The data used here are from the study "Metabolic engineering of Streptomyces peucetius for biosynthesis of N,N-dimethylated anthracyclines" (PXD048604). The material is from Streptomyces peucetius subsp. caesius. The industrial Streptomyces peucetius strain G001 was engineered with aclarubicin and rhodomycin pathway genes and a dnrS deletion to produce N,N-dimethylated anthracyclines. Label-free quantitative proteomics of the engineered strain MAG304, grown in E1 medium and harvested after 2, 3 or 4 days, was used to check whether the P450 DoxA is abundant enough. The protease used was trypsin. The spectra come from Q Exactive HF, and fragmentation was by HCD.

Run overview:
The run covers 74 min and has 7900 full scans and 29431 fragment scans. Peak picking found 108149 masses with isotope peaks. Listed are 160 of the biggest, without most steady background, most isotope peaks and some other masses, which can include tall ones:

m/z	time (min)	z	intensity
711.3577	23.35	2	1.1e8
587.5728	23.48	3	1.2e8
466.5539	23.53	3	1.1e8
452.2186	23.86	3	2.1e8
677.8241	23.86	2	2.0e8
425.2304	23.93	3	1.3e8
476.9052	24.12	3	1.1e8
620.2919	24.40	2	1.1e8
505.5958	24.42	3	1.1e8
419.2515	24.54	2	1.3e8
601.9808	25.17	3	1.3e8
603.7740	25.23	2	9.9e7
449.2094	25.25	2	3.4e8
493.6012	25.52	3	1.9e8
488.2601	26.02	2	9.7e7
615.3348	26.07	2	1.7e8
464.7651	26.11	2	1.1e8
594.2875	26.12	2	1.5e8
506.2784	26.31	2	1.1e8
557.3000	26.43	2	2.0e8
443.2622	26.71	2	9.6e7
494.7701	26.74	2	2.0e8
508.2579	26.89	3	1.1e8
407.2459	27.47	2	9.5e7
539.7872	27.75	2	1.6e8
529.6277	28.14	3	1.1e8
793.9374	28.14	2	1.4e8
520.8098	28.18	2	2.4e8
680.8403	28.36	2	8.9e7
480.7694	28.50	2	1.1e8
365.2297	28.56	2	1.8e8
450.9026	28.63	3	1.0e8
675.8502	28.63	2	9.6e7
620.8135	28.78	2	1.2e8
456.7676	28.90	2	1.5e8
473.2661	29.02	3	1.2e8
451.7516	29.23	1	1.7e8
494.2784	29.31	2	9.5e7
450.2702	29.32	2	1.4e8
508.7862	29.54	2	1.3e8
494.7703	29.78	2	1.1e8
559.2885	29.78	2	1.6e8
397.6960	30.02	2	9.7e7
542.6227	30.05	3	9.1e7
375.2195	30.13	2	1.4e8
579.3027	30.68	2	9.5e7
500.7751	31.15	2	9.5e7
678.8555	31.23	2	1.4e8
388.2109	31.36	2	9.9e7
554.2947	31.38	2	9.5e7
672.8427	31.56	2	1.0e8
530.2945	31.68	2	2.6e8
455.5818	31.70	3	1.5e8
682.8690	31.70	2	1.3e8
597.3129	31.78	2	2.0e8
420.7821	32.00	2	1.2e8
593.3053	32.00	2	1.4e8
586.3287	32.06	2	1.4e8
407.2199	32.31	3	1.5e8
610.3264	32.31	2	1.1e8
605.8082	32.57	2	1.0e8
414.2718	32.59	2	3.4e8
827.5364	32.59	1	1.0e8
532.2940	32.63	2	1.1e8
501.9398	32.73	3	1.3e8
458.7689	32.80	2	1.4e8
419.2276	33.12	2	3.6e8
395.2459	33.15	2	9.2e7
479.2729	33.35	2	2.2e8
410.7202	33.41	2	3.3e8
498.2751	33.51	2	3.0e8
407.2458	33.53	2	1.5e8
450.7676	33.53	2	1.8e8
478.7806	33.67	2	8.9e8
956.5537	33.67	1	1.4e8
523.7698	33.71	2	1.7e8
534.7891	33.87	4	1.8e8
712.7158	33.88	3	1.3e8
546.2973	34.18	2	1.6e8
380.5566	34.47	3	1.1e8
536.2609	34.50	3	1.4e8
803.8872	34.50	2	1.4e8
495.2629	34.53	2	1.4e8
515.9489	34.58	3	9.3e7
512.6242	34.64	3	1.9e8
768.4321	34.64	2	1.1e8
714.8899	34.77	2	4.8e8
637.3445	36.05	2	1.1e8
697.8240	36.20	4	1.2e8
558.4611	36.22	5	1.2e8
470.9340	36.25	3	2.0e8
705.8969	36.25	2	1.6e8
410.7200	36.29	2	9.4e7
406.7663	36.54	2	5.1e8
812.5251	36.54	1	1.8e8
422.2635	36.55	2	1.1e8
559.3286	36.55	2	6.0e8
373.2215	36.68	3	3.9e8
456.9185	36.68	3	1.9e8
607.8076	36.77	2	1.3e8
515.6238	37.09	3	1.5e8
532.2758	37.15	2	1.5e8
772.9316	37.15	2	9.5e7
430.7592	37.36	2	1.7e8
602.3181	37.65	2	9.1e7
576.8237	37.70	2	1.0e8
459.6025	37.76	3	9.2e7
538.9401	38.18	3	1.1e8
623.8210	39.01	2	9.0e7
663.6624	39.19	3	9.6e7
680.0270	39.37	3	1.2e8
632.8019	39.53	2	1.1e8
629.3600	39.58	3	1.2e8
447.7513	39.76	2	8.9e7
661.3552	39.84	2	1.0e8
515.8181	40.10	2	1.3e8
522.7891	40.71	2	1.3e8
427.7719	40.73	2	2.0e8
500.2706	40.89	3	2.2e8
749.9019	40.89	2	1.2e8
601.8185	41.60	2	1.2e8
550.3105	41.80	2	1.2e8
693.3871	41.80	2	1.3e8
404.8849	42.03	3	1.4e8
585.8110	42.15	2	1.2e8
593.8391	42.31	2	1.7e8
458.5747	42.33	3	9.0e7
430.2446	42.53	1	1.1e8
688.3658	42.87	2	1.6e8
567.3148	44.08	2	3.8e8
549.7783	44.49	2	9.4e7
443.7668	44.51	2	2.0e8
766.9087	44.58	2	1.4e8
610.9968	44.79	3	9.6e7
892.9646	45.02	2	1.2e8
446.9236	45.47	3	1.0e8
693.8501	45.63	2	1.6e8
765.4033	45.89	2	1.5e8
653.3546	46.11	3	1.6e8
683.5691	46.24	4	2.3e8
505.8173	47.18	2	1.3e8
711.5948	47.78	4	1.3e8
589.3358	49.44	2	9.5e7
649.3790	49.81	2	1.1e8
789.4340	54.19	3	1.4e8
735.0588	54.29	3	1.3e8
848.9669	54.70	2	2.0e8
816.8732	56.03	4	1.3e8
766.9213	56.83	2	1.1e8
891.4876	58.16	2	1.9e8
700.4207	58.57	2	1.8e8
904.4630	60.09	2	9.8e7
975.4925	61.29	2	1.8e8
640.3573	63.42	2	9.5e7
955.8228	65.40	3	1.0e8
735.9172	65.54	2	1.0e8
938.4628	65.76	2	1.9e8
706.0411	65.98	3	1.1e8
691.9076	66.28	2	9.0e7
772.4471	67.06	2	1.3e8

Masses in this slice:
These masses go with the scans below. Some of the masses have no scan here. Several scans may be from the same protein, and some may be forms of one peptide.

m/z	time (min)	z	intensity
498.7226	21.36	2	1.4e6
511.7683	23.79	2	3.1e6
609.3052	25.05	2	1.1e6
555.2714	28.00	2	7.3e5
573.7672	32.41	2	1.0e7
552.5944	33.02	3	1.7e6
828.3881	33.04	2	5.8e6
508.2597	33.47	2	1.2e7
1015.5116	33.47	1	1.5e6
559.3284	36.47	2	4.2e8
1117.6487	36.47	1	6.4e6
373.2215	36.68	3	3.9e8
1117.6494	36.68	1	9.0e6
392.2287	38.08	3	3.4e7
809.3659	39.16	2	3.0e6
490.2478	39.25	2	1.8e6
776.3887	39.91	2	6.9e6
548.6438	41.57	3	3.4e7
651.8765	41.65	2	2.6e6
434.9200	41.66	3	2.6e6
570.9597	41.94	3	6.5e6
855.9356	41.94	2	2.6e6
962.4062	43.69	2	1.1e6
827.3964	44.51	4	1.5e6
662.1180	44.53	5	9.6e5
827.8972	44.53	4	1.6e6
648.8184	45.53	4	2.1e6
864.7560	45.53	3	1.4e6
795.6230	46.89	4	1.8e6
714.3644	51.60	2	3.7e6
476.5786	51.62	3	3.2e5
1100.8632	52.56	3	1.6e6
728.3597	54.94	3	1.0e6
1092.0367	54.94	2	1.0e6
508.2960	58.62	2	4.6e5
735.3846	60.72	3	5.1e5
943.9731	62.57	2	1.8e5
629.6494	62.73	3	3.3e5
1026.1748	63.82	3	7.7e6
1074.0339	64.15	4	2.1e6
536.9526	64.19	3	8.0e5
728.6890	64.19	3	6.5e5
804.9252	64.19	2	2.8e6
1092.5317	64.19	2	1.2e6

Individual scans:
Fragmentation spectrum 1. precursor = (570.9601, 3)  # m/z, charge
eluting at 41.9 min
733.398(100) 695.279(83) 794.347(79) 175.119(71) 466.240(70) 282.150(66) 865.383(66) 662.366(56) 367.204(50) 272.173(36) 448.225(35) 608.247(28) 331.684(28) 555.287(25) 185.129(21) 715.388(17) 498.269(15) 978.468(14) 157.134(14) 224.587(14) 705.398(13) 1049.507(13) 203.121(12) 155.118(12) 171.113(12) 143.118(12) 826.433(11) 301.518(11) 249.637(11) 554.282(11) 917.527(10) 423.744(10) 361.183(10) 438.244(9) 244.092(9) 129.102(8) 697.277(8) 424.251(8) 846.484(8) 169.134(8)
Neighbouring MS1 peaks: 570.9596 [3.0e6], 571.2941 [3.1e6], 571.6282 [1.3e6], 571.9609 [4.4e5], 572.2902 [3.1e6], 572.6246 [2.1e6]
Fragment ions: 143.118 int. VA-CO | 157.134 int. AI-CO | 171.113 int. VA | 175.119 y1 | 185.129 int. AI | 282.150 b6++ | 331.684 b7++ | 361.183 y3 | 367.204 b8++ | 423.744 b9++ | 438.244 a5 | 466.240 b5 | 608.247 y5 | 662.366 b7 | 695.279 y6 | 715.388 b8-H2O | 733.398 b8 | 794.347 y7 | 846.484 b9 | 865.383 y8 | 917.527 b10 | 978.468 y9 | 1049.507 y10
Call: HGASLPVAIAVSC[Carbamidomethyl]SADR
ID confidence: very strong, 99%
Other possibilities: nothing close

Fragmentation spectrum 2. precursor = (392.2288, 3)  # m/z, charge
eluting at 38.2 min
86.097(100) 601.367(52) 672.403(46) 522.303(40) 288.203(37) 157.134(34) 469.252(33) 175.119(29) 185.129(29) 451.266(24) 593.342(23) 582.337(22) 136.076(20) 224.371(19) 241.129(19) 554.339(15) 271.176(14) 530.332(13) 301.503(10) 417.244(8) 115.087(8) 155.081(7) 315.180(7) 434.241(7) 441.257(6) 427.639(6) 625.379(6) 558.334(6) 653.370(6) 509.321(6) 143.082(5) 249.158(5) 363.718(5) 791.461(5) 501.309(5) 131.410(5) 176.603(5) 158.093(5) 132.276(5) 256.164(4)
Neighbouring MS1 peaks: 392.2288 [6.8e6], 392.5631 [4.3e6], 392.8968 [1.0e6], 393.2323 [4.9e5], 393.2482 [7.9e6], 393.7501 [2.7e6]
Fragment ions: 86.097 imm L/I | 115.087 int. AA-CO | 136.076 imm Y | 143.082 int. AA | 155.081 int. PG | 157.134 int. LA-CO | 158.093 b2++ | 175.119 y1 | 185.129 int. LA | 256.164 int. LAA | 271.176 y2-NH3 | 288.203 y2 | 315.180 b2 | 434.241 y3-NH3 | 441.257 a4 | 451.266 y3 | 469.252 b4 | 522.303 y4 | 554.339 a5 | 582.337 b5 | 593.342 y5 | 625.379 a6 | 653.370 b6
Call: [Carbamidomethyl]-TRPGLAAYLR
ID confidence: weak, 55%
Other possibilities: anything else - weak, 45%

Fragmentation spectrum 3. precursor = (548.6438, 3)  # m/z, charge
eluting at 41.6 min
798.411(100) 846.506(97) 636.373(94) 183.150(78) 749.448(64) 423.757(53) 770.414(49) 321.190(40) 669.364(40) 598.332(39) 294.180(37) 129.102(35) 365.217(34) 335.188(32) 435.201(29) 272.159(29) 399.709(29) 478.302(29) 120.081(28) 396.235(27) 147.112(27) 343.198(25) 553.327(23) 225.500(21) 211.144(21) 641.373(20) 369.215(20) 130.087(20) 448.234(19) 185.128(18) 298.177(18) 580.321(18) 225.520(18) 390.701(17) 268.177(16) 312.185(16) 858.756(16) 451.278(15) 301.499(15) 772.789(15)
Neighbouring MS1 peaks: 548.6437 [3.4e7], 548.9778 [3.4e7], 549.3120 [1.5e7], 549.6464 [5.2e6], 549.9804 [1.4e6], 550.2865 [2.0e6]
Fragment ions: no assignments
Call: unidentified

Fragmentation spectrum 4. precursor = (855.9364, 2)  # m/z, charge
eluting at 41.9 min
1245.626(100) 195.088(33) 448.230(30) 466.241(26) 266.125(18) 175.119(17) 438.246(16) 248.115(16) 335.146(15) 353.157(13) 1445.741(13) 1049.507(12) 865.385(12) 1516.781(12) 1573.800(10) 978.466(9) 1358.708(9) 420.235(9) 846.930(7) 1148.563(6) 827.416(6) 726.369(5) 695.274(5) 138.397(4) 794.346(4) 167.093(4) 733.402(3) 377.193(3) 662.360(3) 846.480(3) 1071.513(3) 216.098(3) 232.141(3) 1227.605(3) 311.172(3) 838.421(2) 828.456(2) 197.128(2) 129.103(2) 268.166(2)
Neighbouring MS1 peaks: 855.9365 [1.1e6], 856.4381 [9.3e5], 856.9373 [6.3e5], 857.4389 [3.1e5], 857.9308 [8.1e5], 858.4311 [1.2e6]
Same neutral mass as scan 1, at another charge and at about the same time. Recurring here: scan 1's b8, b9, y1, y6, y7, y8, y9 and y10.
Fragment ions: 167.093 a2 | 175.119 y1 | 195.088 b2 | 197.128 int. PV | 216.098 int. GAS | 248.115 b3-H2O | 266.125 b3 | 268.166 int. PVA | 335.146 b4-H2O | 353.157 b4 | 438.246 a5 | 448.230 b5-H2O | 466.241 b5 | 662.360 b7 | 695.274 y6 | 733.402 b8 | 794.346 y7 | 846.480 b9 | 846.930 p-H2O++ | 865.385 y8 | 978.466 y9 | 1049.507 y10 | 1148.563 y11 | 1227.605 y12-H2O | 1245.626 y12 | 1358.708 y13 | 1445.741 y14 | 1516.781 y15 | 1573.800 y16
Call: HGASLPVAIAVSC[Carbamidomethyl]SADR
ID confidence: very strong, 99%
Other possibilities: nothing close

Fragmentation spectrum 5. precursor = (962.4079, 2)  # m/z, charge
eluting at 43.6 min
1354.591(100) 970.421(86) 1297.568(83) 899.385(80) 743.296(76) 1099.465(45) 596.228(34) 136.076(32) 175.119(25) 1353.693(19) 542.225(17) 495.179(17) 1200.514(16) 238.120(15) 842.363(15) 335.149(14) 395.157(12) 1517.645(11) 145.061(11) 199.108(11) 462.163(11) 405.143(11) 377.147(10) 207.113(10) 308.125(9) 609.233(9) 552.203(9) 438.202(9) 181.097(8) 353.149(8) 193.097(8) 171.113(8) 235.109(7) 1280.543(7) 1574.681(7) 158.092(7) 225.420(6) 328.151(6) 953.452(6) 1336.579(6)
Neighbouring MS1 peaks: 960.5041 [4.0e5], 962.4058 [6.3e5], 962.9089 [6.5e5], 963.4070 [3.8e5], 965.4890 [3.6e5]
Fragment ions: no assignments
Call: no reliable match

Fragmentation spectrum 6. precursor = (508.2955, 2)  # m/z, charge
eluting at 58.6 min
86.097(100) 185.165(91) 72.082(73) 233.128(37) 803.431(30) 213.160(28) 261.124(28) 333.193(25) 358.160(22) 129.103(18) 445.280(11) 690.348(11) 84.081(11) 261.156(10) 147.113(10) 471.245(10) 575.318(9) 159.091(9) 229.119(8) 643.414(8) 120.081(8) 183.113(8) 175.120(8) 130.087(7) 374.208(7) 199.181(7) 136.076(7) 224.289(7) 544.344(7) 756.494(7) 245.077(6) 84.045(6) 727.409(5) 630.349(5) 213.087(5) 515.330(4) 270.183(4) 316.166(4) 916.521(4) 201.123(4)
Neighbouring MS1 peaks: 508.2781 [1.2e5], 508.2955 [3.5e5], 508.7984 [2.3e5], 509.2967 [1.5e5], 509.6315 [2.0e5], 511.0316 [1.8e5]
Fragment ions: 72.082 imm V | 84.045 imm E-H2O | 84.081 imm K-NH3 | 86.097 imm L/I | 129.103 y1-H2O | 130.087 y1-NH3 | 147.113 y1 | 159.091 imm W | 185.165 a2 | 201.123 int. LD-CO | 213.160 b2 | 229.119 int. LD | 245.077 int. DE | 316.166 y2-NH3 | 333.193 y2 | 358.160 int. LDE | 471.245 int. LLDE | 575.318 y4 | 690.348 y5 | 803.431 y6 | 916.521 y7
Call: VLLDELWK
ID confidence: very strong, 99%
Other possibilities: nothing close

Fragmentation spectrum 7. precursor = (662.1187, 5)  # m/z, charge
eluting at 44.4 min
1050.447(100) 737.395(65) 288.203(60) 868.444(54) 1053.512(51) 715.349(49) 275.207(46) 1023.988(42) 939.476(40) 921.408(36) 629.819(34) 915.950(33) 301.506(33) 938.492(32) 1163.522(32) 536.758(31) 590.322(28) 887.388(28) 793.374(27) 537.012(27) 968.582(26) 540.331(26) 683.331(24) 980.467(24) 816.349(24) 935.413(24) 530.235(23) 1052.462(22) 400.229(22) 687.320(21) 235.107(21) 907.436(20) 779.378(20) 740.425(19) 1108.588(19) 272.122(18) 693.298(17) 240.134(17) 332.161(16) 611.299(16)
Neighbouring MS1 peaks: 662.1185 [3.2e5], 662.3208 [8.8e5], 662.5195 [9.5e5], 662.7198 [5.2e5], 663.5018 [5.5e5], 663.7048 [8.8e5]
Fragment ions: 235.107 b2 | 275.207 y2 | 530.235 b5 | 693.298 b6 | 715.349 y19+++ | 907.436 y16-NH3++ | 915.950 y16++ | 921.408 b8 | 980.467 y17++ | 1023.988 y18++ | 1050.447 b9
Call: YASAHYLDELPSEGSELGHGFRDEELEKK
ID confidence: strong, 90%
Other possibilities: nothing close
Likely also present: GNVNAMFTNLSR (2+), giving 590.322 y5 | 737.395 y6 | 939.476 y8 | 1053.512 y9

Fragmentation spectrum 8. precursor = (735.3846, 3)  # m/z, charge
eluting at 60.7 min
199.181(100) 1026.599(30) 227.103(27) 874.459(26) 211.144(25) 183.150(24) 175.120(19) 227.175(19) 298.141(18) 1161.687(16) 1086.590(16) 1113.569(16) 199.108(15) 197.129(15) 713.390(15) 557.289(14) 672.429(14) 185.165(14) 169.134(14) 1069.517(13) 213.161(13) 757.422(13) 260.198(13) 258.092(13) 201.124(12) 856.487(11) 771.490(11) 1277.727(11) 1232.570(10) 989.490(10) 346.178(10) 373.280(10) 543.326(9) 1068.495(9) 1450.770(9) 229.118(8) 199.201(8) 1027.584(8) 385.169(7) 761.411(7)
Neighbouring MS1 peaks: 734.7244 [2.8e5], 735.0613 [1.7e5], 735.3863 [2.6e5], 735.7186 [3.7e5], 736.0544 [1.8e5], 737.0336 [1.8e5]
Fragment ions: 199.181 a2 | 227.175 b2 | 260.198 y2 | 298.141 int. PEA | 373.280 y3 | 385.169 int. PEAS | 672.429 y6 | 761.411 y14++ | 771.490 y7 | 874.459 y16++ | 989.490 y18++ | 1161.687 y10 | 1450.770 y13
Call: IIDDPEASSN[Deamidated]DKFVALDLLK
ID confidence: strong, 85%
Other possibilities: anything else - very weak, 15%

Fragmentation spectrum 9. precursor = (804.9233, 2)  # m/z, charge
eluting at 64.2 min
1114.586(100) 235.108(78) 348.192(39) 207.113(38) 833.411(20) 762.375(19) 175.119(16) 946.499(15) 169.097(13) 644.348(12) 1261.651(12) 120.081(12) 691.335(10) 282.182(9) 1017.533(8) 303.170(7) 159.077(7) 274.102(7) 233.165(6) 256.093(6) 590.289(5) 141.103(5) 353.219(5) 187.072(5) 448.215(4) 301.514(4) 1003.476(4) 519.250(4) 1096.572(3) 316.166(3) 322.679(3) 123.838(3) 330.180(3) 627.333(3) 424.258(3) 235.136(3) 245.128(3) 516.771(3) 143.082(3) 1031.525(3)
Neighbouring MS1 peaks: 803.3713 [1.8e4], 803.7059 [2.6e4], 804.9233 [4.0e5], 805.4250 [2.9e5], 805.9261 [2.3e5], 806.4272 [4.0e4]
Fragment ions: 120.081 imm F | 141.103 int. PA-CO | 143.082 int. AA | 159.077 int. GT | 169.097 int. PA | 175.119 y1 | 207.113 a2 | 235.108 b2 | 245.128 int. FP | 256.093 int. GTD-H2O | 274.102 int. GTD | 282.182 int. PAL | 316.166 int. FPA | 330.180 b3-H2O | 348.192 b3 | 353.219 int. PALA | 424.258 int. PALAA | 448.215 y4 | 519.250 y5 | 590.289 y6 | 691.335 y7 | 762.375 y8 | 833.411 y9 | 946.499 y10 | 1017.533 y11 | 1096.572 y12-H2O | 1114.586 y12 | 1261.651 y13
Call: SFLFPALAATAAGTDR
ID confidence: very strong, 99%
Other possibilities: nothing close

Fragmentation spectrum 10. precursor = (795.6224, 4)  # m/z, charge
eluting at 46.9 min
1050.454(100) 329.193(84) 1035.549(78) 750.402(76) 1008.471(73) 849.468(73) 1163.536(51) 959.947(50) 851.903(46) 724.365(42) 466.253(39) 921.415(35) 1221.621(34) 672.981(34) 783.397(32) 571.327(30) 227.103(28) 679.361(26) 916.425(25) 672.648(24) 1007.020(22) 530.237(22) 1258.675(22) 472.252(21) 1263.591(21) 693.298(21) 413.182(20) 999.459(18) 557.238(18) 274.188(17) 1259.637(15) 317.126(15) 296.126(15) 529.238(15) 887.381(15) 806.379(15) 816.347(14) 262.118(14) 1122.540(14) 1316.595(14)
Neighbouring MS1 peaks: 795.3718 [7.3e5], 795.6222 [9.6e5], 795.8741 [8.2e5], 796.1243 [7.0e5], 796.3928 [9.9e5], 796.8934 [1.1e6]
Fragment ions: 529.238 int. HYLD | 530.237 b5 | 672.648 y18+++ | 672.981 y18+++ isotope | 693.298 b6 | 806.379 b7 | 851.903 y15++ | 916.425 y16++ | 921.415 b8 | 959.947 y17++ | 999.459 y18-H2O++ | 1008.471 y18++ | 1050.454 b9 | 1122.540 y9 | 1163.536 b10 | 1316.595 y23-NH3++
Call: YASAHYLDELPSEGSELGHGFRDEELEK isolated at M+1
ID confidence: strong, 90%
Other possibilities: nothing close

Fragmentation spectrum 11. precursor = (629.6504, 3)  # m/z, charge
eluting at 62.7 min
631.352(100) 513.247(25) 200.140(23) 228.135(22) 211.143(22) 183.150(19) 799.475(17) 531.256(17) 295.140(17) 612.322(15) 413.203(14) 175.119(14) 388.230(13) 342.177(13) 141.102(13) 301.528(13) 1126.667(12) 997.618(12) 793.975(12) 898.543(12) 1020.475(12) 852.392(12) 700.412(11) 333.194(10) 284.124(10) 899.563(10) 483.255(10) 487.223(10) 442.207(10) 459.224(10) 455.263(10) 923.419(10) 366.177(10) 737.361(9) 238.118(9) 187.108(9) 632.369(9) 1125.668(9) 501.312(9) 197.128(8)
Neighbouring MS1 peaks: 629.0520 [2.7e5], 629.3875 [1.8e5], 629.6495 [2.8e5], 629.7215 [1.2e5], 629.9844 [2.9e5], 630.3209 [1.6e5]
Fragment ions: 200.140 a2 | 228.135 b2 | 284.124 int. DPA | 333.194 y2 | 342.177 b3 | 413.203 int. PLSD | 455.263 b4 | 737.361 y6 | 852.392 y7 | 923.419 y8 | 1020.475 y9
Call: NINLPLSDPADGAEFWK
ID confidence: very strong, 99%
Other possibilities: nothing close
Likely also present: VSIPLIHQVVVAQLAAAR (3+), giving 175.119 y1 | 187.108 b2 | 388.230 y4 | 501.312 y5 | 700.412 y7 | 799.475 y8 | 898.543 y9 | 997.618 y10

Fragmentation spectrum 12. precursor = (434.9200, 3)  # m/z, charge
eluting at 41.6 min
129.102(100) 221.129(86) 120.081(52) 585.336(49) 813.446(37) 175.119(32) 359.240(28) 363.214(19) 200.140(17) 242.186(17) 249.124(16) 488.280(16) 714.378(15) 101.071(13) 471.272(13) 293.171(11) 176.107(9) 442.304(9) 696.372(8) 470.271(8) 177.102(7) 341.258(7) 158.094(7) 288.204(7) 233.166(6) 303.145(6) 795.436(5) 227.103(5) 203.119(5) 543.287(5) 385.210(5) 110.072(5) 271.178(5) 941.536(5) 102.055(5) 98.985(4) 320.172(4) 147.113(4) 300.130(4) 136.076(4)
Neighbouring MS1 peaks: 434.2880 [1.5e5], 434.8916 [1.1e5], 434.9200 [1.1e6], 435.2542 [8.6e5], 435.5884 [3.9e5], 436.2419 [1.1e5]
Fragment ions: 102.055 imm E | 120.081 imm F | 158.094 y1-NH3 | 175.119 y1 | 221.129 a2 | 227.103 int. EP | 242.186 int. LK | 249.124 b2 | 271.178 y2-NH3 | 288.204 y2 | 293.171 y5++ | 359.240 y3 | 470.271 y4-H2O | 471.272 y8++ | 488.280 y4 | 585.336 y5 | 696.372 y6-H2O | 714.378 y6 | 795.436 y7-H2O | 813.446 y7 | 941.536 y8
Call: TFLKVEPEALR
ID confidence: very strong, 99%
Other possibilities: nothing close

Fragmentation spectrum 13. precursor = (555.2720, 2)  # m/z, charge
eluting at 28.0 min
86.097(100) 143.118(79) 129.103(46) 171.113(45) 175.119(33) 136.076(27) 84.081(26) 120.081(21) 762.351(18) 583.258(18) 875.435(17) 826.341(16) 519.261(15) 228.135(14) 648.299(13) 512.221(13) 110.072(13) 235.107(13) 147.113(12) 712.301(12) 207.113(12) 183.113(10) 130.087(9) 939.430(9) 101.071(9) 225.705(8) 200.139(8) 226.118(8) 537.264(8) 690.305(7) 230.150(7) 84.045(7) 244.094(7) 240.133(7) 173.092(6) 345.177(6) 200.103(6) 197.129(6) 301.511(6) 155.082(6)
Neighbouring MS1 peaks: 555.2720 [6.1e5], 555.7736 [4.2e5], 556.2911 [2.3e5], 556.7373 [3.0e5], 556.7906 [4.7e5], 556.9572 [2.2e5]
Fragment ions: 84.045 imm E-H2O | 84.081 imm K-NH3 | 86.097 imm L/I | 129.103 y1-H2O | 130.087 y1-NH3 | 143.118 a2 | 147.113 y1 | 171.113 b2 | 200.139 int. LN-CO | 228.135 int. LN | 244.094 int. NE | 512.221 y4 | 519.261 y5-CH4SO | 583.258 y5 | 648.299 y6-CH4SO | 712.301 y6 | 762.351 y7-CH4SO | 826.341 y7 | 875.435 y8-CH4SO | 939.430 y8
Call: AVLNEASM[Oxidation]MK
ID confidence: weak, 50%
Other possibilities: AVLNEASMM[Oxidation]K - weak, 50%

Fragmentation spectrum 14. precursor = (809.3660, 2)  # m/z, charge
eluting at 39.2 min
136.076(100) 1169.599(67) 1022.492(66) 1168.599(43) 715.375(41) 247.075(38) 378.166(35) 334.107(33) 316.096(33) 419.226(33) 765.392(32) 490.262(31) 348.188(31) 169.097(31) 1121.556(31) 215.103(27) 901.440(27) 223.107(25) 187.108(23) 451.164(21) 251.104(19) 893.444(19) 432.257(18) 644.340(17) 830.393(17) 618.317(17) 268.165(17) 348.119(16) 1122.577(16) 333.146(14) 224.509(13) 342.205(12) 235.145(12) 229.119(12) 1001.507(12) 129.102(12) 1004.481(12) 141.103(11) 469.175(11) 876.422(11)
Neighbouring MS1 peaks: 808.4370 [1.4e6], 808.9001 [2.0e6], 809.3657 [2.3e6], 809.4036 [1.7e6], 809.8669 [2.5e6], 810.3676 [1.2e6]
Fragment ions: 129.102 y1-H2O | 136.076 imm Y | 223.107 int. SY-CO | 229.119 int. VE | 247.075 b2 | 251.104 int. SY | 316.096 b3-H2O | 334.107 b3 | 348.188 y4 | 419.226 y5 | 490.262 y6 | 618.317 y7 | 765.392 y8 | 876.422 y9-NH3 | 893.444 y9 | 1004.481 y10-H2O | 1022.492 y10 | 1121.556 y11
Call: MDSYVEQFQAAGGSK
ID confidence: very strong, 99%
Other possibilities: nothing close

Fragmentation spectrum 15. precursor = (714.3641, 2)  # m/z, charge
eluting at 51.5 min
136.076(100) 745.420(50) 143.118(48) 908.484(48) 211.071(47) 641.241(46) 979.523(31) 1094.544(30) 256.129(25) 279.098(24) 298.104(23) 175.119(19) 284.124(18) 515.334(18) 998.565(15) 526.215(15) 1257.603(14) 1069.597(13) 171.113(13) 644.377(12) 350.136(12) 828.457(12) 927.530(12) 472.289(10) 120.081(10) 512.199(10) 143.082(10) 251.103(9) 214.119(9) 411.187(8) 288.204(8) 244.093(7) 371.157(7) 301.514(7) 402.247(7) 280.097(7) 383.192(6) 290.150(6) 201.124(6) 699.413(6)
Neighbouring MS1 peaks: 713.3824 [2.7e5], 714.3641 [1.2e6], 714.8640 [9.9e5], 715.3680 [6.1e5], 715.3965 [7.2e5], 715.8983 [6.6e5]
Fragment ions: 136.076 imm Y | 143.118 a2 | 171.113 b2 | 175.119 y1 | 251.103 int. YD-CO | 279.098 int. YD | 288.204 y2 | 350.136 int. YDA | 402.247 y3 | 515.334 y4 | 644.377 y5 | 745.420 y6 | 908.484 y7 | 979.523 y8 | 1094.544 y9 | 1257.603 y10
Call: GIYDAYTELNLR
ID confidence: very strong, 99%
Other possibilities: nothing close

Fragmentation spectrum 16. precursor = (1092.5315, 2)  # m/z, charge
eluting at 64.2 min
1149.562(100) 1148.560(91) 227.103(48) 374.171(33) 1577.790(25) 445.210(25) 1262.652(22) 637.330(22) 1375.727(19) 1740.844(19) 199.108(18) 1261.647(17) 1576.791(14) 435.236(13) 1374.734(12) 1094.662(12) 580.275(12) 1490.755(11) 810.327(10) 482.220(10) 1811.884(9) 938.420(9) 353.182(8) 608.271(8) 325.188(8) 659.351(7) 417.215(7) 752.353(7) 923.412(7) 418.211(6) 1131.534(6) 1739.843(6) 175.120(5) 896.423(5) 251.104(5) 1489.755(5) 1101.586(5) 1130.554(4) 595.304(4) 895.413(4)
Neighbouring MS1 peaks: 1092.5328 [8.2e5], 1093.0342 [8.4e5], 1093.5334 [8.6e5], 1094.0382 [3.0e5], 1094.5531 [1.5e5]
Fragment ions: 175.120 y1 | 199.108 a2 | 227.103 b2 | 251.104 int. YS | 374.171 b3 | 417.215 a4 | 418.211 y3-NH3 | 435.236 y3 | 445.210 b4 | 580.275 a5 | 608.271 b5 | 637.330 y5 | 752.353 y6 | 810.327 b7 | 923.412 b8 | 938.420 y8 | 1130.554 y10-H2O | 1131.534 y10-NH3 | 1148.560 y10 | 1149.562 y10 isotope | 1261.647 y11 | 1262.652 y11 isotope | 1374.734 y12 | 1375.727 y12 isotope | 1489.755 y13 | 1576.791 y14 | 1577.790 y14 isotope | 1739.843 y15
Call: PEFAYSDLLPLGEDTTPYR
ID confidence: very strong, 99%
Other possibilities: nothing close

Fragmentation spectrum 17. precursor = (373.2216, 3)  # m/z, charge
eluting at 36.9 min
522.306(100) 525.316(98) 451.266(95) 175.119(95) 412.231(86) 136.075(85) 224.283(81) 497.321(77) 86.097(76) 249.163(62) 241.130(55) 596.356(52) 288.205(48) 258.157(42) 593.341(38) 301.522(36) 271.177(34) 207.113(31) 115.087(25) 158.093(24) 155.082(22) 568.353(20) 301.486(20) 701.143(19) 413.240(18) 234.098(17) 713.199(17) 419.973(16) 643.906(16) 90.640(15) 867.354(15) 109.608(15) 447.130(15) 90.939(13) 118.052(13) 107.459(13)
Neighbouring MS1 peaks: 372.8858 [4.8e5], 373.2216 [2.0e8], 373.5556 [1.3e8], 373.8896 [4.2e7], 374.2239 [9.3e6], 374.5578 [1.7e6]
Fragment ions: 86.097 imm L/I | 136.075 imm Y | 155.082 int. PG | 158.093 y1-NH3 | 175.119 y1 | 241.130 b2-NH3 | 258.157 b2 | 271.177 y2-NH3 | 288.205 y2 | 412.231 b4 | 451.266 y3 | 497.321 a5 | 522.306 y4 | 525.316 b5 | 593.341 y5 | 596.356 b6
Call: TRPGLAAYLR
ID confidence: very strong, 99%
Other possibilities: nothing close

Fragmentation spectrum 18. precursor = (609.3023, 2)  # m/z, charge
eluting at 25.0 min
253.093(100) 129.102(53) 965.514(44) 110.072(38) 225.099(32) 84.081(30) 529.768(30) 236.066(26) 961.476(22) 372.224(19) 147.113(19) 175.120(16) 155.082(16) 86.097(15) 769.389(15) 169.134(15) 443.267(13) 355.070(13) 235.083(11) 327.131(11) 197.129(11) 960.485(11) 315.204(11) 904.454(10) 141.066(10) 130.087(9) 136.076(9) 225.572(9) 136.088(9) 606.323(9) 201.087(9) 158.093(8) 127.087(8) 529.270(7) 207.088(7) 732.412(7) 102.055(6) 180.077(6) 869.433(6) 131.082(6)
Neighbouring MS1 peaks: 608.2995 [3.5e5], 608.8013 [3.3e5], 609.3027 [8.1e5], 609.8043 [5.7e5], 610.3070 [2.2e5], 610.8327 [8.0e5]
Fragment ions: 84.081 imm K-NH3 | 110.072 imm H | 127.087 int. GP-CO | 129.102 y1-H2O | 130.087 y1-NH3 | 136.076 imm Y | 147.113 y1 | 155.082 int. GP | 169.134 int. PV-CO | 197.129 int. PV | 225.099 a2 | 235.083 b2-H2O | 253.093 b2 | 315.204 y3 | 372.224 y4 | 443.267 y5 | 606.323 y6 | 769.389 y7 | 965.514 y9
Call: DHPVYYAGPAK
ID confidence: very strong, 99%
Other possibilities: nothing close

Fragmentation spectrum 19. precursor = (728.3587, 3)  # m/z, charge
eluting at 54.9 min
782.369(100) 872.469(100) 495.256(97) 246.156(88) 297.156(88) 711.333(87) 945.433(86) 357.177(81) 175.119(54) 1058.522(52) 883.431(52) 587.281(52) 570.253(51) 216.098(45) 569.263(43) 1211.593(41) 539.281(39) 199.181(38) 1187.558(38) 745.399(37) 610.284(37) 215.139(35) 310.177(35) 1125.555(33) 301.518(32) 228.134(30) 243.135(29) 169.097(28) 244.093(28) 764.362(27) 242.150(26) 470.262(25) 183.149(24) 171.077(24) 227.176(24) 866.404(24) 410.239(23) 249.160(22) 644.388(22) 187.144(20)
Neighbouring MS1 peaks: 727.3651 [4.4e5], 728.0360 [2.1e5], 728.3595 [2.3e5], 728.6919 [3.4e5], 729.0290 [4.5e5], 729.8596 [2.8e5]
Fragment ions: 169.097 int. PA | 215.139 int. IE-CO | 216.098 b2 | 228.134 int. NL | 242.150 int. QI | 243.135 int. IE | 297.156 int. PAQ | 310.177 y2 | 410.239 int. LPAQ | 495.256 y5 | 539.281 int. PAQIE | 569.263 b6-H2O | 570.253 b6-NH3 | 587.281 b6 | 610.284 y6 | 711.333 y7 | 764.362 y8-H2O | 782.369 y8 | 866.404 b9-NH3 | 883.431 b9 | 945.433 y9 | 1058.522 y10 | 1125.555 b11 | 1187.558 y11
Call: NTGSNLPAQIELYATDGGAYK
ID confidence: very strong, 99%
Other possibilities: nothing close

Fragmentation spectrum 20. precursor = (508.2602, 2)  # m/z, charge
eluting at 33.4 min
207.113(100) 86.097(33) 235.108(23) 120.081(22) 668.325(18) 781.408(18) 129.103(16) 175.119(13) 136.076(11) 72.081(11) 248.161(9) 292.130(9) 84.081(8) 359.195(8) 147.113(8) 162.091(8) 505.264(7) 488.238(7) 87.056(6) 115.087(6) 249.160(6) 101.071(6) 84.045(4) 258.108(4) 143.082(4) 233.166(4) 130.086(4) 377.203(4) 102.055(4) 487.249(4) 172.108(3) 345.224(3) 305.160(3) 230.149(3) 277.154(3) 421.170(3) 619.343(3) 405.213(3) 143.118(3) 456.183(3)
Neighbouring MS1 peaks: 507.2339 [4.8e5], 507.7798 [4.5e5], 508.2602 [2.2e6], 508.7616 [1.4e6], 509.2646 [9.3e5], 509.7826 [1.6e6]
Fragment ions: 84.045 imm E-H2O | 84.081 imm K-NH3 | 86.097 imm L/I | 101.071 imm Q | 102.055 imm E | 120.081 imm F | 129.103 y1-H2O | 130.086 y1-NH3 | 136.076 imm Y | 147.113 y1 | 207.113 a2 | 230.149 y2-H2O | 235.108 b2 | 248.161 y2 | 249.160 int. LY-CO | 258.108 int. QE | 277.154 int. LY | 292.130 int. YQ | 359.195 y3-H2O | 377.203 y3 | 405.213 int. LYQ | 421.170 int. YQE | 487.249 y4-H2O | 488.238 y4-NH3 | 505.264 y4 | 668.325 y5 | 781.408 y6
Call: SFLYQETK
ID confidence: very strong, 99%
Other possibilities: nothing close

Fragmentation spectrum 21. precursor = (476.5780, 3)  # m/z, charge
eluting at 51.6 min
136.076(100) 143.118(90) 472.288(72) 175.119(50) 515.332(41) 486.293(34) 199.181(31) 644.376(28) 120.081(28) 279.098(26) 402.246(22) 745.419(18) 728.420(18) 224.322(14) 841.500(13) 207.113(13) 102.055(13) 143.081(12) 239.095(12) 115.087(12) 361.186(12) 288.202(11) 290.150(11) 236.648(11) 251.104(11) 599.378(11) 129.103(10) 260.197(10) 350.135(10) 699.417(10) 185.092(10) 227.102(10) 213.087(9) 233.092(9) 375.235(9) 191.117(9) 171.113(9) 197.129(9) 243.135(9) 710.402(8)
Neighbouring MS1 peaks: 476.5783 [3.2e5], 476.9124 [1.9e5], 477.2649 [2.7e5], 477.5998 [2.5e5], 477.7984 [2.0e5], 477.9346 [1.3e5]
Same neutral mass as scan 15, at another charge and at about the same time. Recurring here: scan 15's b2, y1, y2, y3, y4, y5 and y6.
Fragment ions: 102.055 imm E | 136.076 imm Y | 143.118 a2 | 171.113 b2 | 175.119 y1 | 243.135 int. EL | 251.104 int. YD-CO | 279.098 int. YD | 288.202 y2 | 350.135 int. YDA | 402.246 y3 | 515.332 y4 | 644.376 y5 | 745.419 y6
Call: GIYDAYTELNLR
ID confidence: very strong, 99%
Other possibilities: nothing close

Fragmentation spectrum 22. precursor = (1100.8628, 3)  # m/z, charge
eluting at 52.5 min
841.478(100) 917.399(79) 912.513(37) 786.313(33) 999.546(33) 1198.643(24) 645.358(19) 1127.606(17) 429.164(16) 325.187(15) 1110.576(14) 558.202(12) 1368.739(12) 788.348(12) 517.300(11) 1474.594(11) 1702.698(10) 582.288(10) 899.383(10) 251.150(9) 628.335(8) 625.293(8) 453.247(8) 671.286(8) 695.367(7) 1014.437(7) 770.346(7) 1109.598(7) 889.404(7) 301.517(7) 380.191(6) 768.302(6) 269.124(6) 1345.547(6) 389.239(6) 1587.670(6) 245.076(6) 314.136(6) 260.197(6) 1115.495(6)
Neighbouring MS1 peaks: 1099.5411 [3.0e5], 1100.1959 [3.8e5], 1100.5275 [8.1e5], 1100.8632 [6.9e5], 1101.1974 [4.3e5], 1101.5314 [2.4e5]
Fragment ions: 245.076 int. DE | 251.150 b2 | 260.197 y2 | 314.136 int. PTD | 325.187 int. PVQ | 380.191 b3 | 389.239 y3 | 429.164 int. PTDD | 453.247 int. PVQQ | 517.300 y4 | 558.202 int. PTDDE | 582.288 int. PVQQE | 625.293 b6 | 628.335 y5-NH3 | 645.358 y5 | 671.286 int. PTDDEL | 695.367 int. PVQQEL | 770.346 b7-H2O | 788.348 b7 | 841.478 y7 | 889.404 a8 | 899.383 b8-H2O | 912.513 y8 | 917.399 b8 | 999.546 y9 | 1109.598 y10-H2O | 1110.576 y10-NH3 | 1115.495 b10 | 1127.606 y10 | 1198.643 y11 | 1345.547 b12 | 1368.739 y13 | 1474.594 b13 | 1587.670 b14 | 1702.698 b15
Call: HLETGSYEPTDDELDVEGLAQSAPVQQELK isolated at M+2
ID confidence: very strong, 99%
Other possibilities: nothing close

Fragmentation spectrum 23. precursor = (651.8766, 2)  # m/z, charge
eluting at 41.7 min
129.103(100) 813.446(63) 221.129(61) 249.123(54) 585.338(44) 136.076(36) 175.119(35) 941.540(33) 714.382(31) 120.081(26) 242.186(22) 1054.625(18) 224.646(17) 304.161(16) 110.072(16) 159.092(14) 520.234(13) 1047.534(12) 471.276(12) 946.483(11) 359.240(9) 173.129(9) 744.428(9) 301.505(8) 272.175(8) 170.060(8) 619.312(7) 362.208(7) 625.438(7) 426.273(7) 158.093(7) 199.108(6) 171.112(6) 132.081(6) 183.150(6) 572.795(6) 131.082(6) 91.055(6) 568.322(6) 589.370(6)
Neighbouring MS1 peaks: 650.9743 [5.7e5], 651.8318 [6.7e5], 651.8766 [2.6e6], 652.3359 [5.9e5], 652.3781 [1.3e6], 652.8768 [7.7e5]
The same neutral mass as scan 12, at another charge and at about the same time. Shared peaks include scan 12's b2, y1, y3, y5, y6, y7, y8 and y8++.
Fragment ions: 120.081 imm F | 158.093 y1-NH3 | 175.119 y1 | 221.129 a2 | 242.186 int. LK | 249.123 b2 | 359.240 y3 | 362.208 b3 | 471.276 y8++ | 585.338 y5 | 589.370 b5 | 714.382 y6 | 813.446 y7 | 941.540 y8 | 1054.625 y9
Call: TFLKVEPEALR
ID confidence: very strong, 99%
Other possibilities: nothing close

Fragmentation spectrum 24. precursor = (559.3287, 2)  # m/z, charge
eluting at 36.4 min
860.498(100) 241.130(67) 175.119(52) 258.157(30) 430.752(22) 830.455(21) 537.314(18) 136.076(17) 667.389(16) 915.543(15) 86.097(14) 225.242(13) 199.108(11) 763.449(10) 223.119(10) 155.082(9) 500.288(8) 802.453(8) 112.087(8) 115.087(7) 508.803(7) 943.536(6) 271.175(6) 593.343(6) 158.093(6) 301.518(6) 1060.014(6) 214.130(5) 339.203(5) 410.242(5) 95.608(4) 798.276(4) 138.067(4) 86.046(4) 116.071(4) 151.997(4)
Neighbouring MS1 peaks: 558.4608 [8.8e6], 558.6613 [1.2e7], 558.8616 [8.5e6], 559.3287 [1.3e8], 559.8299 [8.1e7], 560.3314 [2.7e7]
Same neutral mass as scan 17, at another charge and at about the same time. The peaks in common include scan 17's b2, y1 and y5.
Fragment ions: 86.097 imm L/I | 112.087 imm R-NH3 | 136.076 imm Y | 155.082 int. PG | 158.093 y1-NH3 | 175.119 y1 | 241.130 b2-NH3 | 258.157 b2 | 271.175 y2-NH3 | 339.203 int. PGLA | 410.242 int. PGLAA | 430.752 y8++ | 500.288 y9-NH3++ | 508.803 y9++ | 593.343 y5 | 667.389 b7 | 763.449 y7 | 802.453 a8 | 830.455 b8 | 860.498 y8 | 915.543 a9 | 943.536 b9
Call: TRPGLAAYLR
ID confidence: very strong, 99%
Other possibilities: nothing close

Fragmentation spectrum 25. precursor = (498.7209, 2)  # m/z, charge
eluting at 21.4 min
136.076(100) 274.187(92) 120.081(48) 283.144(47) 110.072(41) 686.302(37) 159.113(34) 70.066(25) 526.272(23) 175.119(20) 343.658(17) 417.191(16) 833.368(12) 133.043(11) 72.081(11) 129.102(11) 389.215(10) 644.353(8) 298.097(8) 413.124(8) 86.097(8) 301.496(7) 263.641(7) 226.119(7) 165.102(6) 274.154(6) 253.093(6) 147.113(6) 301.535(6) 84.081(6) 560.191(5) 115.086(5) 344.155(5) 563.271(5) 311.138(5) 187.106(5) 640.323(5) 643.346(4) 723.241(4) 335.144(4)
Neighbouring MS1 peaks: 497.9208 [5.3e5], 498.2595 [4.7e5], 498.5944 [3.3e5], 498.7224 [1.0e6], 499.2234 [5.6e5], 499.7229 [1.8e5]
Fragment ions: 72.081 imm V | 110.072 imm H | 120.081 imm F | 133.043 imm C(cam) | 136.076 imm Y | 175.119 y1 | 253.093 int. HD | 263.641 y4++ | 274.187 y2 | 283.144 a2 | 298.097 int. C[Carbamidomethyl]H | 311.138 b2 | 335.144 y5-NH3++ | 343.658 y5++ | 389.215 y3 | 413.124 int. C[Carbamidomethyl]HD | 417.191 y6++ | 526.272 y4 | 560.191 int. FC[Carbamidomethyl]HD | 686.302 y5 | 833.368 y6
Call: YFC[Carbamidomethyl]HDVR
ID confidence: very strong, 99%
Other possibilities: nothing close

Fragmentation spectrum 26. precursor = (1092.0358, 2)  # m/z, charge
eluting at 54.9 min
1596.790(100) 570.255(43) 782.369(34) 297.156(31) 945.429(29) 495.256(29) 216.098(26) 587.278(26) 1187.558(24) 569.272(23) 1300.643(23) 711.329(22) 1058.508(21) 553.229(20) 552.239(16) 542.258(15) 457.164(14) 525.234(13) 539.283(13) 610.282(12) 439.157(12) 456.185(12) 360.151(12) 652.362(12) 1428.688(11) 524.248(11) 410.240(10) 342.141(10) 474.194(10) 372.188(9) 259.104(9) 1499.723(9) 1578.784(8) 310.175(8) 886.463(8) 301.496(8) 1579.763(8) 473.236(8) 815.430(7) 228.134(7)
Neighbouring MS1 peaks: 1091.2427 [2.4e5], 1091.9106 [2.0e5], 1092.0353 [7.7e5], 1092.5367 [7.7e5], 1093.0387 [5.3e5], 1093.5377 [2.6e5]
Same neutral mass as scan 19, at another charge and at about the same time. Recurring here: that scan's y2, y5, y6, y7, y8, y9, y10 and y11.
Fragment ions: 216.098 b2 | 228.134 int. NL | 259.104 int. GSN | 297.156 int. PAQ | 310.175 y2 | 342.141 b4-H2O | 360.151 b4 | 372.188 int. GSNL | 410.240 int. LPAQ | 456.185 b5-H2O | 457.164 b5-NH3 | 474.194 b5 | 495.256 y5 | 539.283 int. PAQIE | 569.272 b6-H2O | 570.255 b6-NH3 | 587.278 b6 | 610.282 y6 | 652.362 int. PAQIEL | 711.329 y7 | 782.369 y8 | 945.429 y9 | 1058.508 y10 | 1187.558 y11 | 1300.643 y12 | 1428.688 y13 | 1578.784 y15-H2O | 1579.763 y15-NH3 | 1596.790 y15
Call: NTGSNLPAQIELYATDGGAYK
ID confidence: very strong, 99%
Other possibilities: nothing close

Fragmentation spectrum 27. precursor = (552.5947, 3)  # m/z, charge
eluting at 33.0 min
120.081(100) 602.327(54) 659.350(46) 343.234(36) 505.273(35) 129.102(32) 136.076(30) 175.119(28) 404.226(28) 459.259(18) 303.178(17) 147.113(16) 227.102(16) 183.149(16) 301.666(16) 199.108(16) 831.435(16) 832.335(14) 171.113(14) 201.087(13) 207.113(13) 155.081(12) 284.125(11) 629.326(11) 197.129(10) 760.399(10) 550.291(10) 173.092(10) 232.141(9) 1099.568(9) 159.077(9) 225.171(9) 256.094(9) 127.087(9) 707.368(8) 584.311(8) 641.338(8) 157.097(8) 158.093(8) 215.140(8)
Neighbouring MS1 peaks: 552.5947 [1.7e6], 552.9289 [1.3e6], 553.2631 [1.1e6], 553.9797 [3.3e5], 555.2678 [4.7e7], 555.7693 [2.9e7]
Fragment ions: 120.081 imm F | 127.087 int. GP-CO | 136.076 imm Y | 155.081 int. GP | 158.093 y1-NH3 | 159.077 int. AS | 171.113 a2 | 173.092 int. TA | 175.119 y1 | 199.108 b2 | 227.102 int. PE | 232.141 y2 | 284.125 int. PEG | 301.666 y6++ | 303.178 y3 | 404.226 y4 | 505.273 y5 | 584.311 y6-H2O | 602.327 y6 | 641.338 y7-H2O | 659.350 y7
Call: TPEGYASGSFGPTTAGR
ID confidence: very strong, 99%
Other possibilities: nothing close

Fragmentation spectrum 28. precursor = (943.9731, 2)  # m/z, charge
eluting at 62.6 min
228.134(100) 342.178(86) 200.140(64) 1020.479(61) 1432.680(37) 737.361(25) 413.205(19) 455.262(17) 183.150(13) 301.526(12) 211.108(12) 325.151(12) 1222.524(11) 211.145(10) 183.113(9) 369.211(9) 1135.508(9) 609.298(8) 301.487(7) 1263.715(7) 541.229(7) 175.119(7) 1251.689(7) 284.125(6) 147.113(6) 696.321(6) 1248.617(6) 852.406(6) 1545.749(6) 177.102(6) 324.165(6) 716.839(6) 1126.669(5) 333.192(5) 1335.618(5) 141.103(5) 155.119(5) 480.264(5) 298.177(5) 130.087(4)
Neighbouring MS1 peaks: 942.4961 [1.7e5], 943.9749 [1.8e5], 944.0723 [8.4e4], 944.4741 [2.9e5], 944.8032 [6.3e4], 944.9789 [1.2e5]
The same neutral mass as scan 11, at another charge and at about the same time. Shared peaks include scan 11's b2, b3, b4, y2, y6 and y9.
Fragment ions: 130.087 y1-NH3 | 147.113 y1 | 183.150 int. LP-CO | 200.140 a2 | 211.108 b2-NH3 | 211.145 int. LP | 228.134 b2 | 284.125 int. DPA | 298.177 int. PLS | 324.165 b3-H2O | 325.151 b3-NH3 | 333.192 y2 | 342.178 b3 | 413.205 int. PLSD | 455.262 b4 | 480.264 y3 | 541.229 int. PADGAE | 609.298 y4 | 716.839 y13++ | 737.361 y6 | 1020.479 y9 | 1135.508 y10 | 1222.524 y11 | 1335.618 y12 | 1432.680 y13 | 1545.749 y14
Call: NINLPLSDPADGAEFWK
ID confidence: very strong, 99%
Other possibilities: nothing close

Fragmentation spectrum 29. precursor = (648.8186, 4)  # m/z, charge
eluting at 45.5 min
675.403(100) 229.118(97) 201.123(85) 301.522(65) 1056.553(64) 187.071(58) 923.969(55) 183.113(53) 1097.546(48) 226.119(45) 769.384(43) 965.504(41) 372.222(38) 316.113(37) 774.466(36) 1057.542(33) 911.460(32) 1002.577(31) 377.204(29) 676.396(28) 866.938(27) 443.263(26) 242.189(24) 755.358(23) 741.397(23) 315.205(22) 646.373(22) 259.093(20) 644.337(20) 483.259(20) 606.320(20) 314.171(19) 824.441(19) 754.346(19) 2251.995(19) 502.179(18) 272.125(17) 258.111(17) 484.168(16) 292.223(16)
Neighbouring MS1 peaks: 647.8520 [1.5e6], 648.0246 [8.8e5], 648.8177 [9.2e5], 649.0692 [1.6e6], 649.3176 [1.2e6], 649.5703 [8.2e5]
Compared with scan 18, the neutral mass is about 1374.66 Da heavier. Recurring here: scan 18's y3, y4, y5, y6, y7 and y9.
Fragment ions: 201.123 a2 | 226.119 int. AGP | 229.118 b2 | 315.205 y3 | 316.113 int. GEE | 372.222 y4 | 443.263 y5 | 483.259 y9++ | 606.320 y6 | 769.384 y7 | 866.938 y15-NH3++ | 923.969 y16++ | 965.504 y9
Call: LDAGEEMPQYLKDHPVYYAGPAK
ID confidence: strong, 90%
Other possibilities: nothing close

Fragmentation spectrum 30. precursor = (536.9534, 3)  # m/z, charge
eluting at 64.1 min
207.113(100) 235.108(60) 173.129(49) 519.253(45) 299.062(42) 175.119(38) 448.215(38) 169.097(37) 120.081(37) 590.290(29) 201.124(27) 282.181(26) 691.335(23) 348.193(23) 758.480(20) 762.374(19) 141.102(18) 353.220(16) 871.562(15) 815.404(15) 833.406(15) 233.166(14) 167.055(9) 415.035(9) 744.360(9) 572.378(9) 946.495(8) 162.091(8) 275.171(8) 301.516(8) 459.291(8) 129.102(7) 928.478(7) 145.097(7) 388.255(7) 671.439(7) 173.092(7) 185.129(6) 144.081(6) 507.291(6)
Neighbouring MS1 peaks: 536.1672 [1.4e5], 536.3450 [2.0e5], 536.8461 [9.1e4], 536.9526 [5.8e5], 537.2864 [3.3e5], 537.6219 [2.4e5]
The same neutral mass as scan 9, at another charge and at about the same time. Recurring here: that scan's y1, y4, y5, y6, y7, y8, y9 and y10.
Fragment ions: 120.081 imm F | 141.102 int. PA-CO | 145.097 int. AT-CO | 169.097 int. PA | 173.092 int. AT | 175.119 y1 | 185.129 int. AL | 207.113 a2 | 235.108 b2 | 282.181 int. PAL | 348.193 b3 | 353.220 int. PALA | 448.215 y4 | 519.253 y5 | 590.290 y6 | 691.335 y7 | 744.360 y8-H2O | 762.374 y8 | 815.404 y9-H2O | 833.406 y9 | 928.478 y10-H2O | 946.495 y10
Call: SFLFPALAATAAGTDR
ID confidence: very strong, 99%
Other possibilities: nothing close
Likely also present: SLLSVLALGAK (2+), giving 201.124 b2 | 275.171 y3 | 388.255 y4 | 459.291 y5 | 572.378 y6 | 758.480 y8 | 871.562 y9

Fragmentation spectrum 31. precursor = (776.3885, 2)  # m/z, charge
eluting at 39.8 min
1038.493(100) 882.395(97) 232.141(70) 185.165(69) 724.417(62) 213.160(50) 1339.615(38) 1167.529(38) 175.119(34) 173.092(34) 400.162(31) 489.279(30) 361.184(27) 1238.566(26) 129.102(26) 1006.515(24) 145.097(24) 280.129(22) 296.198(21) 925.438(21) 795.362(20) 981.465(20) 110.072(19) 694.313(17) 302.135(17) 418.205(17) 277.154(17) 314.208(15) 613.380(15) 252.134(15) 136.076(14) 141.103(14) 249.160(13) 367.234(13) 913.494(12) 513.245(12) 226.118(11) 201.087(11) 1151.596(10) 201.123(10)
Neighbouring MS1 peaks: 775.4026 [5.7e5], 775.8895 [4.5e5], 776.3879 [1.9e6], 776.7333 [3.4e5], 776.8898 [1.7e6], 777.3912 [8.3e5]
Fragment ions: 145.097 int. TA-CO | 173.092 int. TA | 175.119 y1 | 185.165 a2 | 201.087 int. AE | 201.123 int. VT | 213.160 b2 | 232.141 y2 | 296.198 b3-H2O | 302.135 int. TAE | 314.208 b3 | 367.234 b4-H2O | 418.205 y4 | 694.313 y6 | 795.362 y7 | 882.395 y8 | 981.465 y9 | 1038.493 y10 | 1167.529 y11 | 1238.566 y12 | 1339.615 y13
Call: LVTAEGVSTFEADGR
ID confidence: very strong, 99%
Other possibilities: nothing close

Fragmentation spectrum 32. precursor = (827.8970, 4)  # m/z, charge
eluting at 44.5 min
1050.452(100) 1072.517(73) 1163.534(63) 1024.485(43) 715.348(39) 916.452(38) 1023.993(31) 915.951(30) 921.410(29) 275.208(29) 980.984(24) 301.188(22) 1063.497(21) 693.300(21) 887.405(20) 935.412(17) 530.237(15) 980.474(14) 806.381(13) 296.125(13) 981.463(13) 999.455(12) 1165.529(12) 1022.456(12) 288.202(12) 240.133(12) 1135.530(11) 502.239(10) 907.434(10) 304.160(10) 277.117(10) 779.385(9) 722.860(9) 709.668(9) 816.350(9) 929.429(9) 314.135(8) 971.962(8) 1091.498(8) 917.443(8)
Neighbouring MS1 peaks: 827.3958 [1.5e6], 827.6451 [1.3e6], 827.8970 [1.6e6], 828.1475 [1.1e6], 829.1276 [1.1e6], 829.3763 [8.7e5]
Fragment ions: 275.208 y2 | 296.125 int. PSE-H2O | 314.135 int. PSE | 502.239 a5 | 530.237 b5 | 693.300 b6 | 715.348 y19+++ | 722.860 y12++ | 806.381 b7 | 907.434 y16-NH3++ | 915.951 y16++ | 916.452 y16++ isotope | 921.410 b8 | 971.962 y17-NH3++ | 980.474 y17++ | 980.984 y17++ isotope | 1022.456 a9 | 1023.993 y18++ | 1050.452 b9 | 1063.497 y19-H2O++ | 1072.517 y19++ | 1163.534 b10
Call: YASAHYLDELPSEGSELGHGFRDEELEKK isolated at M+2
ID confidence: strong, 90%
Other possibilities: nothing close

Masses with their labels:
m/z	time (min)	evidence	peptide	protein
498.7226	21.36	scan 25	YFC[Carbamidomethyl]HDVR	Fumarate hydratase class I (A0ABY6IAZ1)
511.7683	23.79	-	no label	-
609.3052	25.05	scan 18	DHPVYYAGPAK	Fumarate hydratase class I (A0ABY6IAZ1)
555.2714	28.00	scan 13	AVLNEASM[Oxidation]MK (site uncertain)	Fumarate hydratase class I (A0ABY6IAZ1)
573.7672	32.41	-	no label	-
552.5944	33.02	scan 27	TPEGYASGSFGPTTAGR	Fumarate hydratase class I (A0ABY6IAZ1)
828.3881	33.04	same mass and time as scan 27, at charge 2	TPEGYASGSFGPTTAGR	Fumarate hydratase class I (A0ABY6IAZ1)
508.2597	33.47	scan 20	SFLYQETK	Fumarate hydratase class I (A0ABY6IAZ1)
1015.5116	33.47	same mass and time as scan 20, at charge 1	SFLYQETK	Fumarate hydratase class I (A0ABY6IAZ1)
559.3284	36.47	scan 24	TRPGLAAYLR	-
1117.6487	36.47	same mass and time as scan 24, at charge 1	TRPGLAAYLR	-
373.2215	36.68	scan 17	TRPGLAAYLR	-
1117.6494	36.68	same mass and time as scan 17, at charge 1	TRPGLAAYLR	-
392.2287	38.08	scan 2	[Carbamidomethyl]-TRPGLAAYLR (uncertain)	-
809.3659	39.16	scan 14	MDSYVEQFQAAGGSK	Fumarate hydratase class I (A0ABY6IAZ1)
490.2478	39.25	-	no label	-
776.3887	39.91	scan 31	LVTAEGVSTFEADGR	Fumarate hydratase class I (A0ABY6IAZ1)
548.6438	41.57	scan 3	no label	-
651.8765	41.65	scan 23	TFLKVEPEALR	Fumarate hydratase class I (A0ABY6IAZ1)
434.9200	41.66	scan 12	TFLKVEPEALR	Fumarate hydratase class I (A0ABY6IAZ1)
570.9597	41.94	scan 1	HGASLPVAIAVSC[Carbamidomethyl]SADR	Fumarate hydratase class I (A0ABY6IAZ1)
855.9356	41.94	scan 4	HGASLPVAIAVSC[Carbamidomethyl]SADR	Fumarate hydratase class I (A0ABY6IAZ1)
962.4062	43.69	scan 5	no label	-
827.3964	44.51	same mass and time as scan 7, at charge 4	YASAHYLDELPSEGSELGHGFRDEELEKK	Fumarate hydratase class I (A0ABY6IAZ1)
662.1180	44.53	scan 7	YASAHYLDELPSEGSELGHGFRDEELEKK	Fumarate hydratase class I (A0ABY6IAZ1)
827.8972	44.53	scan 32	YASAHYLDELPSEGSELGHGFRDEELEKK isolated at M+2	Fumarate hydratase class I (A0ABY6IAZ1)
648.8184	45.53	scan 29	LDAGEEMPQYLKDHPVYYAGPAK	Fumarate hydratase class I (A0ABY6IAZ1)
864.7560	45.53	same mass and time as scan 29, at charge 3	LDAGEEMPQYLKDHPVYYAGPAK	Fumarate hydratase class I (A0ABY6IAZ1)
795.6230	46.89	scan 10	YASAHYLDELPSEGSELGHGFRDEELEK isolated at M+1	Fumarate hydratase class I (A0ABY6IAZ1)
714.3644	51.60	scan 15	GIYDAYTELNLR	Fumarate hydratase class I (A0ABY6IAZ1)
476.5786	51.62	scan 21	GIYDAYTELNLR	Fumarate hydratase class I (A0ABY6IAZ1)
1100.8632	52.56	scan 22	HLETGSYEPTDDELDVEGLAQSAPVQQELK isolated at M+2	-
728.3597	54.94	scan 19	NTGSNLPAQIELYATDGGAYK	Fumarate hydratase class I (A0ABY6IAZ1)
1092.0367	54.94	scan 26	NTGSNLPAQIELYATDGGAYK	Fumarate hydratase class I (A0ABY6IAZ1)
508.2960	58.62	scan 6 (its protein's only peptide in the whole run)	VLLDELWK	mycP (rests on one peptide)
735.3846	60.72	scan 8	IIDDPEASSN[Deamidated]DKFVALDLLK	Fumarate hydratase class I (A0ABY6IAZ1)
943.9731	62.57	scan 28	NINLPLSDPADGAEFWK	-
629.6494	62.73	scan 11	NINLPLSDPADGAEFWK	-
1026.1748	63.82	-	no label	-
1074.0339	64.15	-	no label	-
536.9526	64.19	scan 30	SFLFPALAATAAGTDR	-
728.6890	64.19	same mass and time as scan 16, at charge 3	PEFAYSDLLPLGEDTTPYR	Fumarate hydratase class I (A0ABY6IAZ1)
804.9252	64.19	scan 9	SFLFPALAATAAGTDR	-
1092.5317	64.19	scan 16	PEFAYSDLLPLGEDTTPYR	Fumarate hydratase class I (A0ABY6IAZ1)

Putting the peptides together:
- Scans 1, 4, 7, 8, 10, 12, 13, 14, 15, 16, 18, 19, 20, 21, 23, 25, 26, 27, 29, 31 and 32: 16 peptides of Fumarate hydratase class I (OGH68_23660, A0ABY6IAZ1). These scans cover residues 2-46, 71-90, 132-143, 157-177, 191-208, 245-273, 291-297, 304-320 and 404-458 of its 555 residues.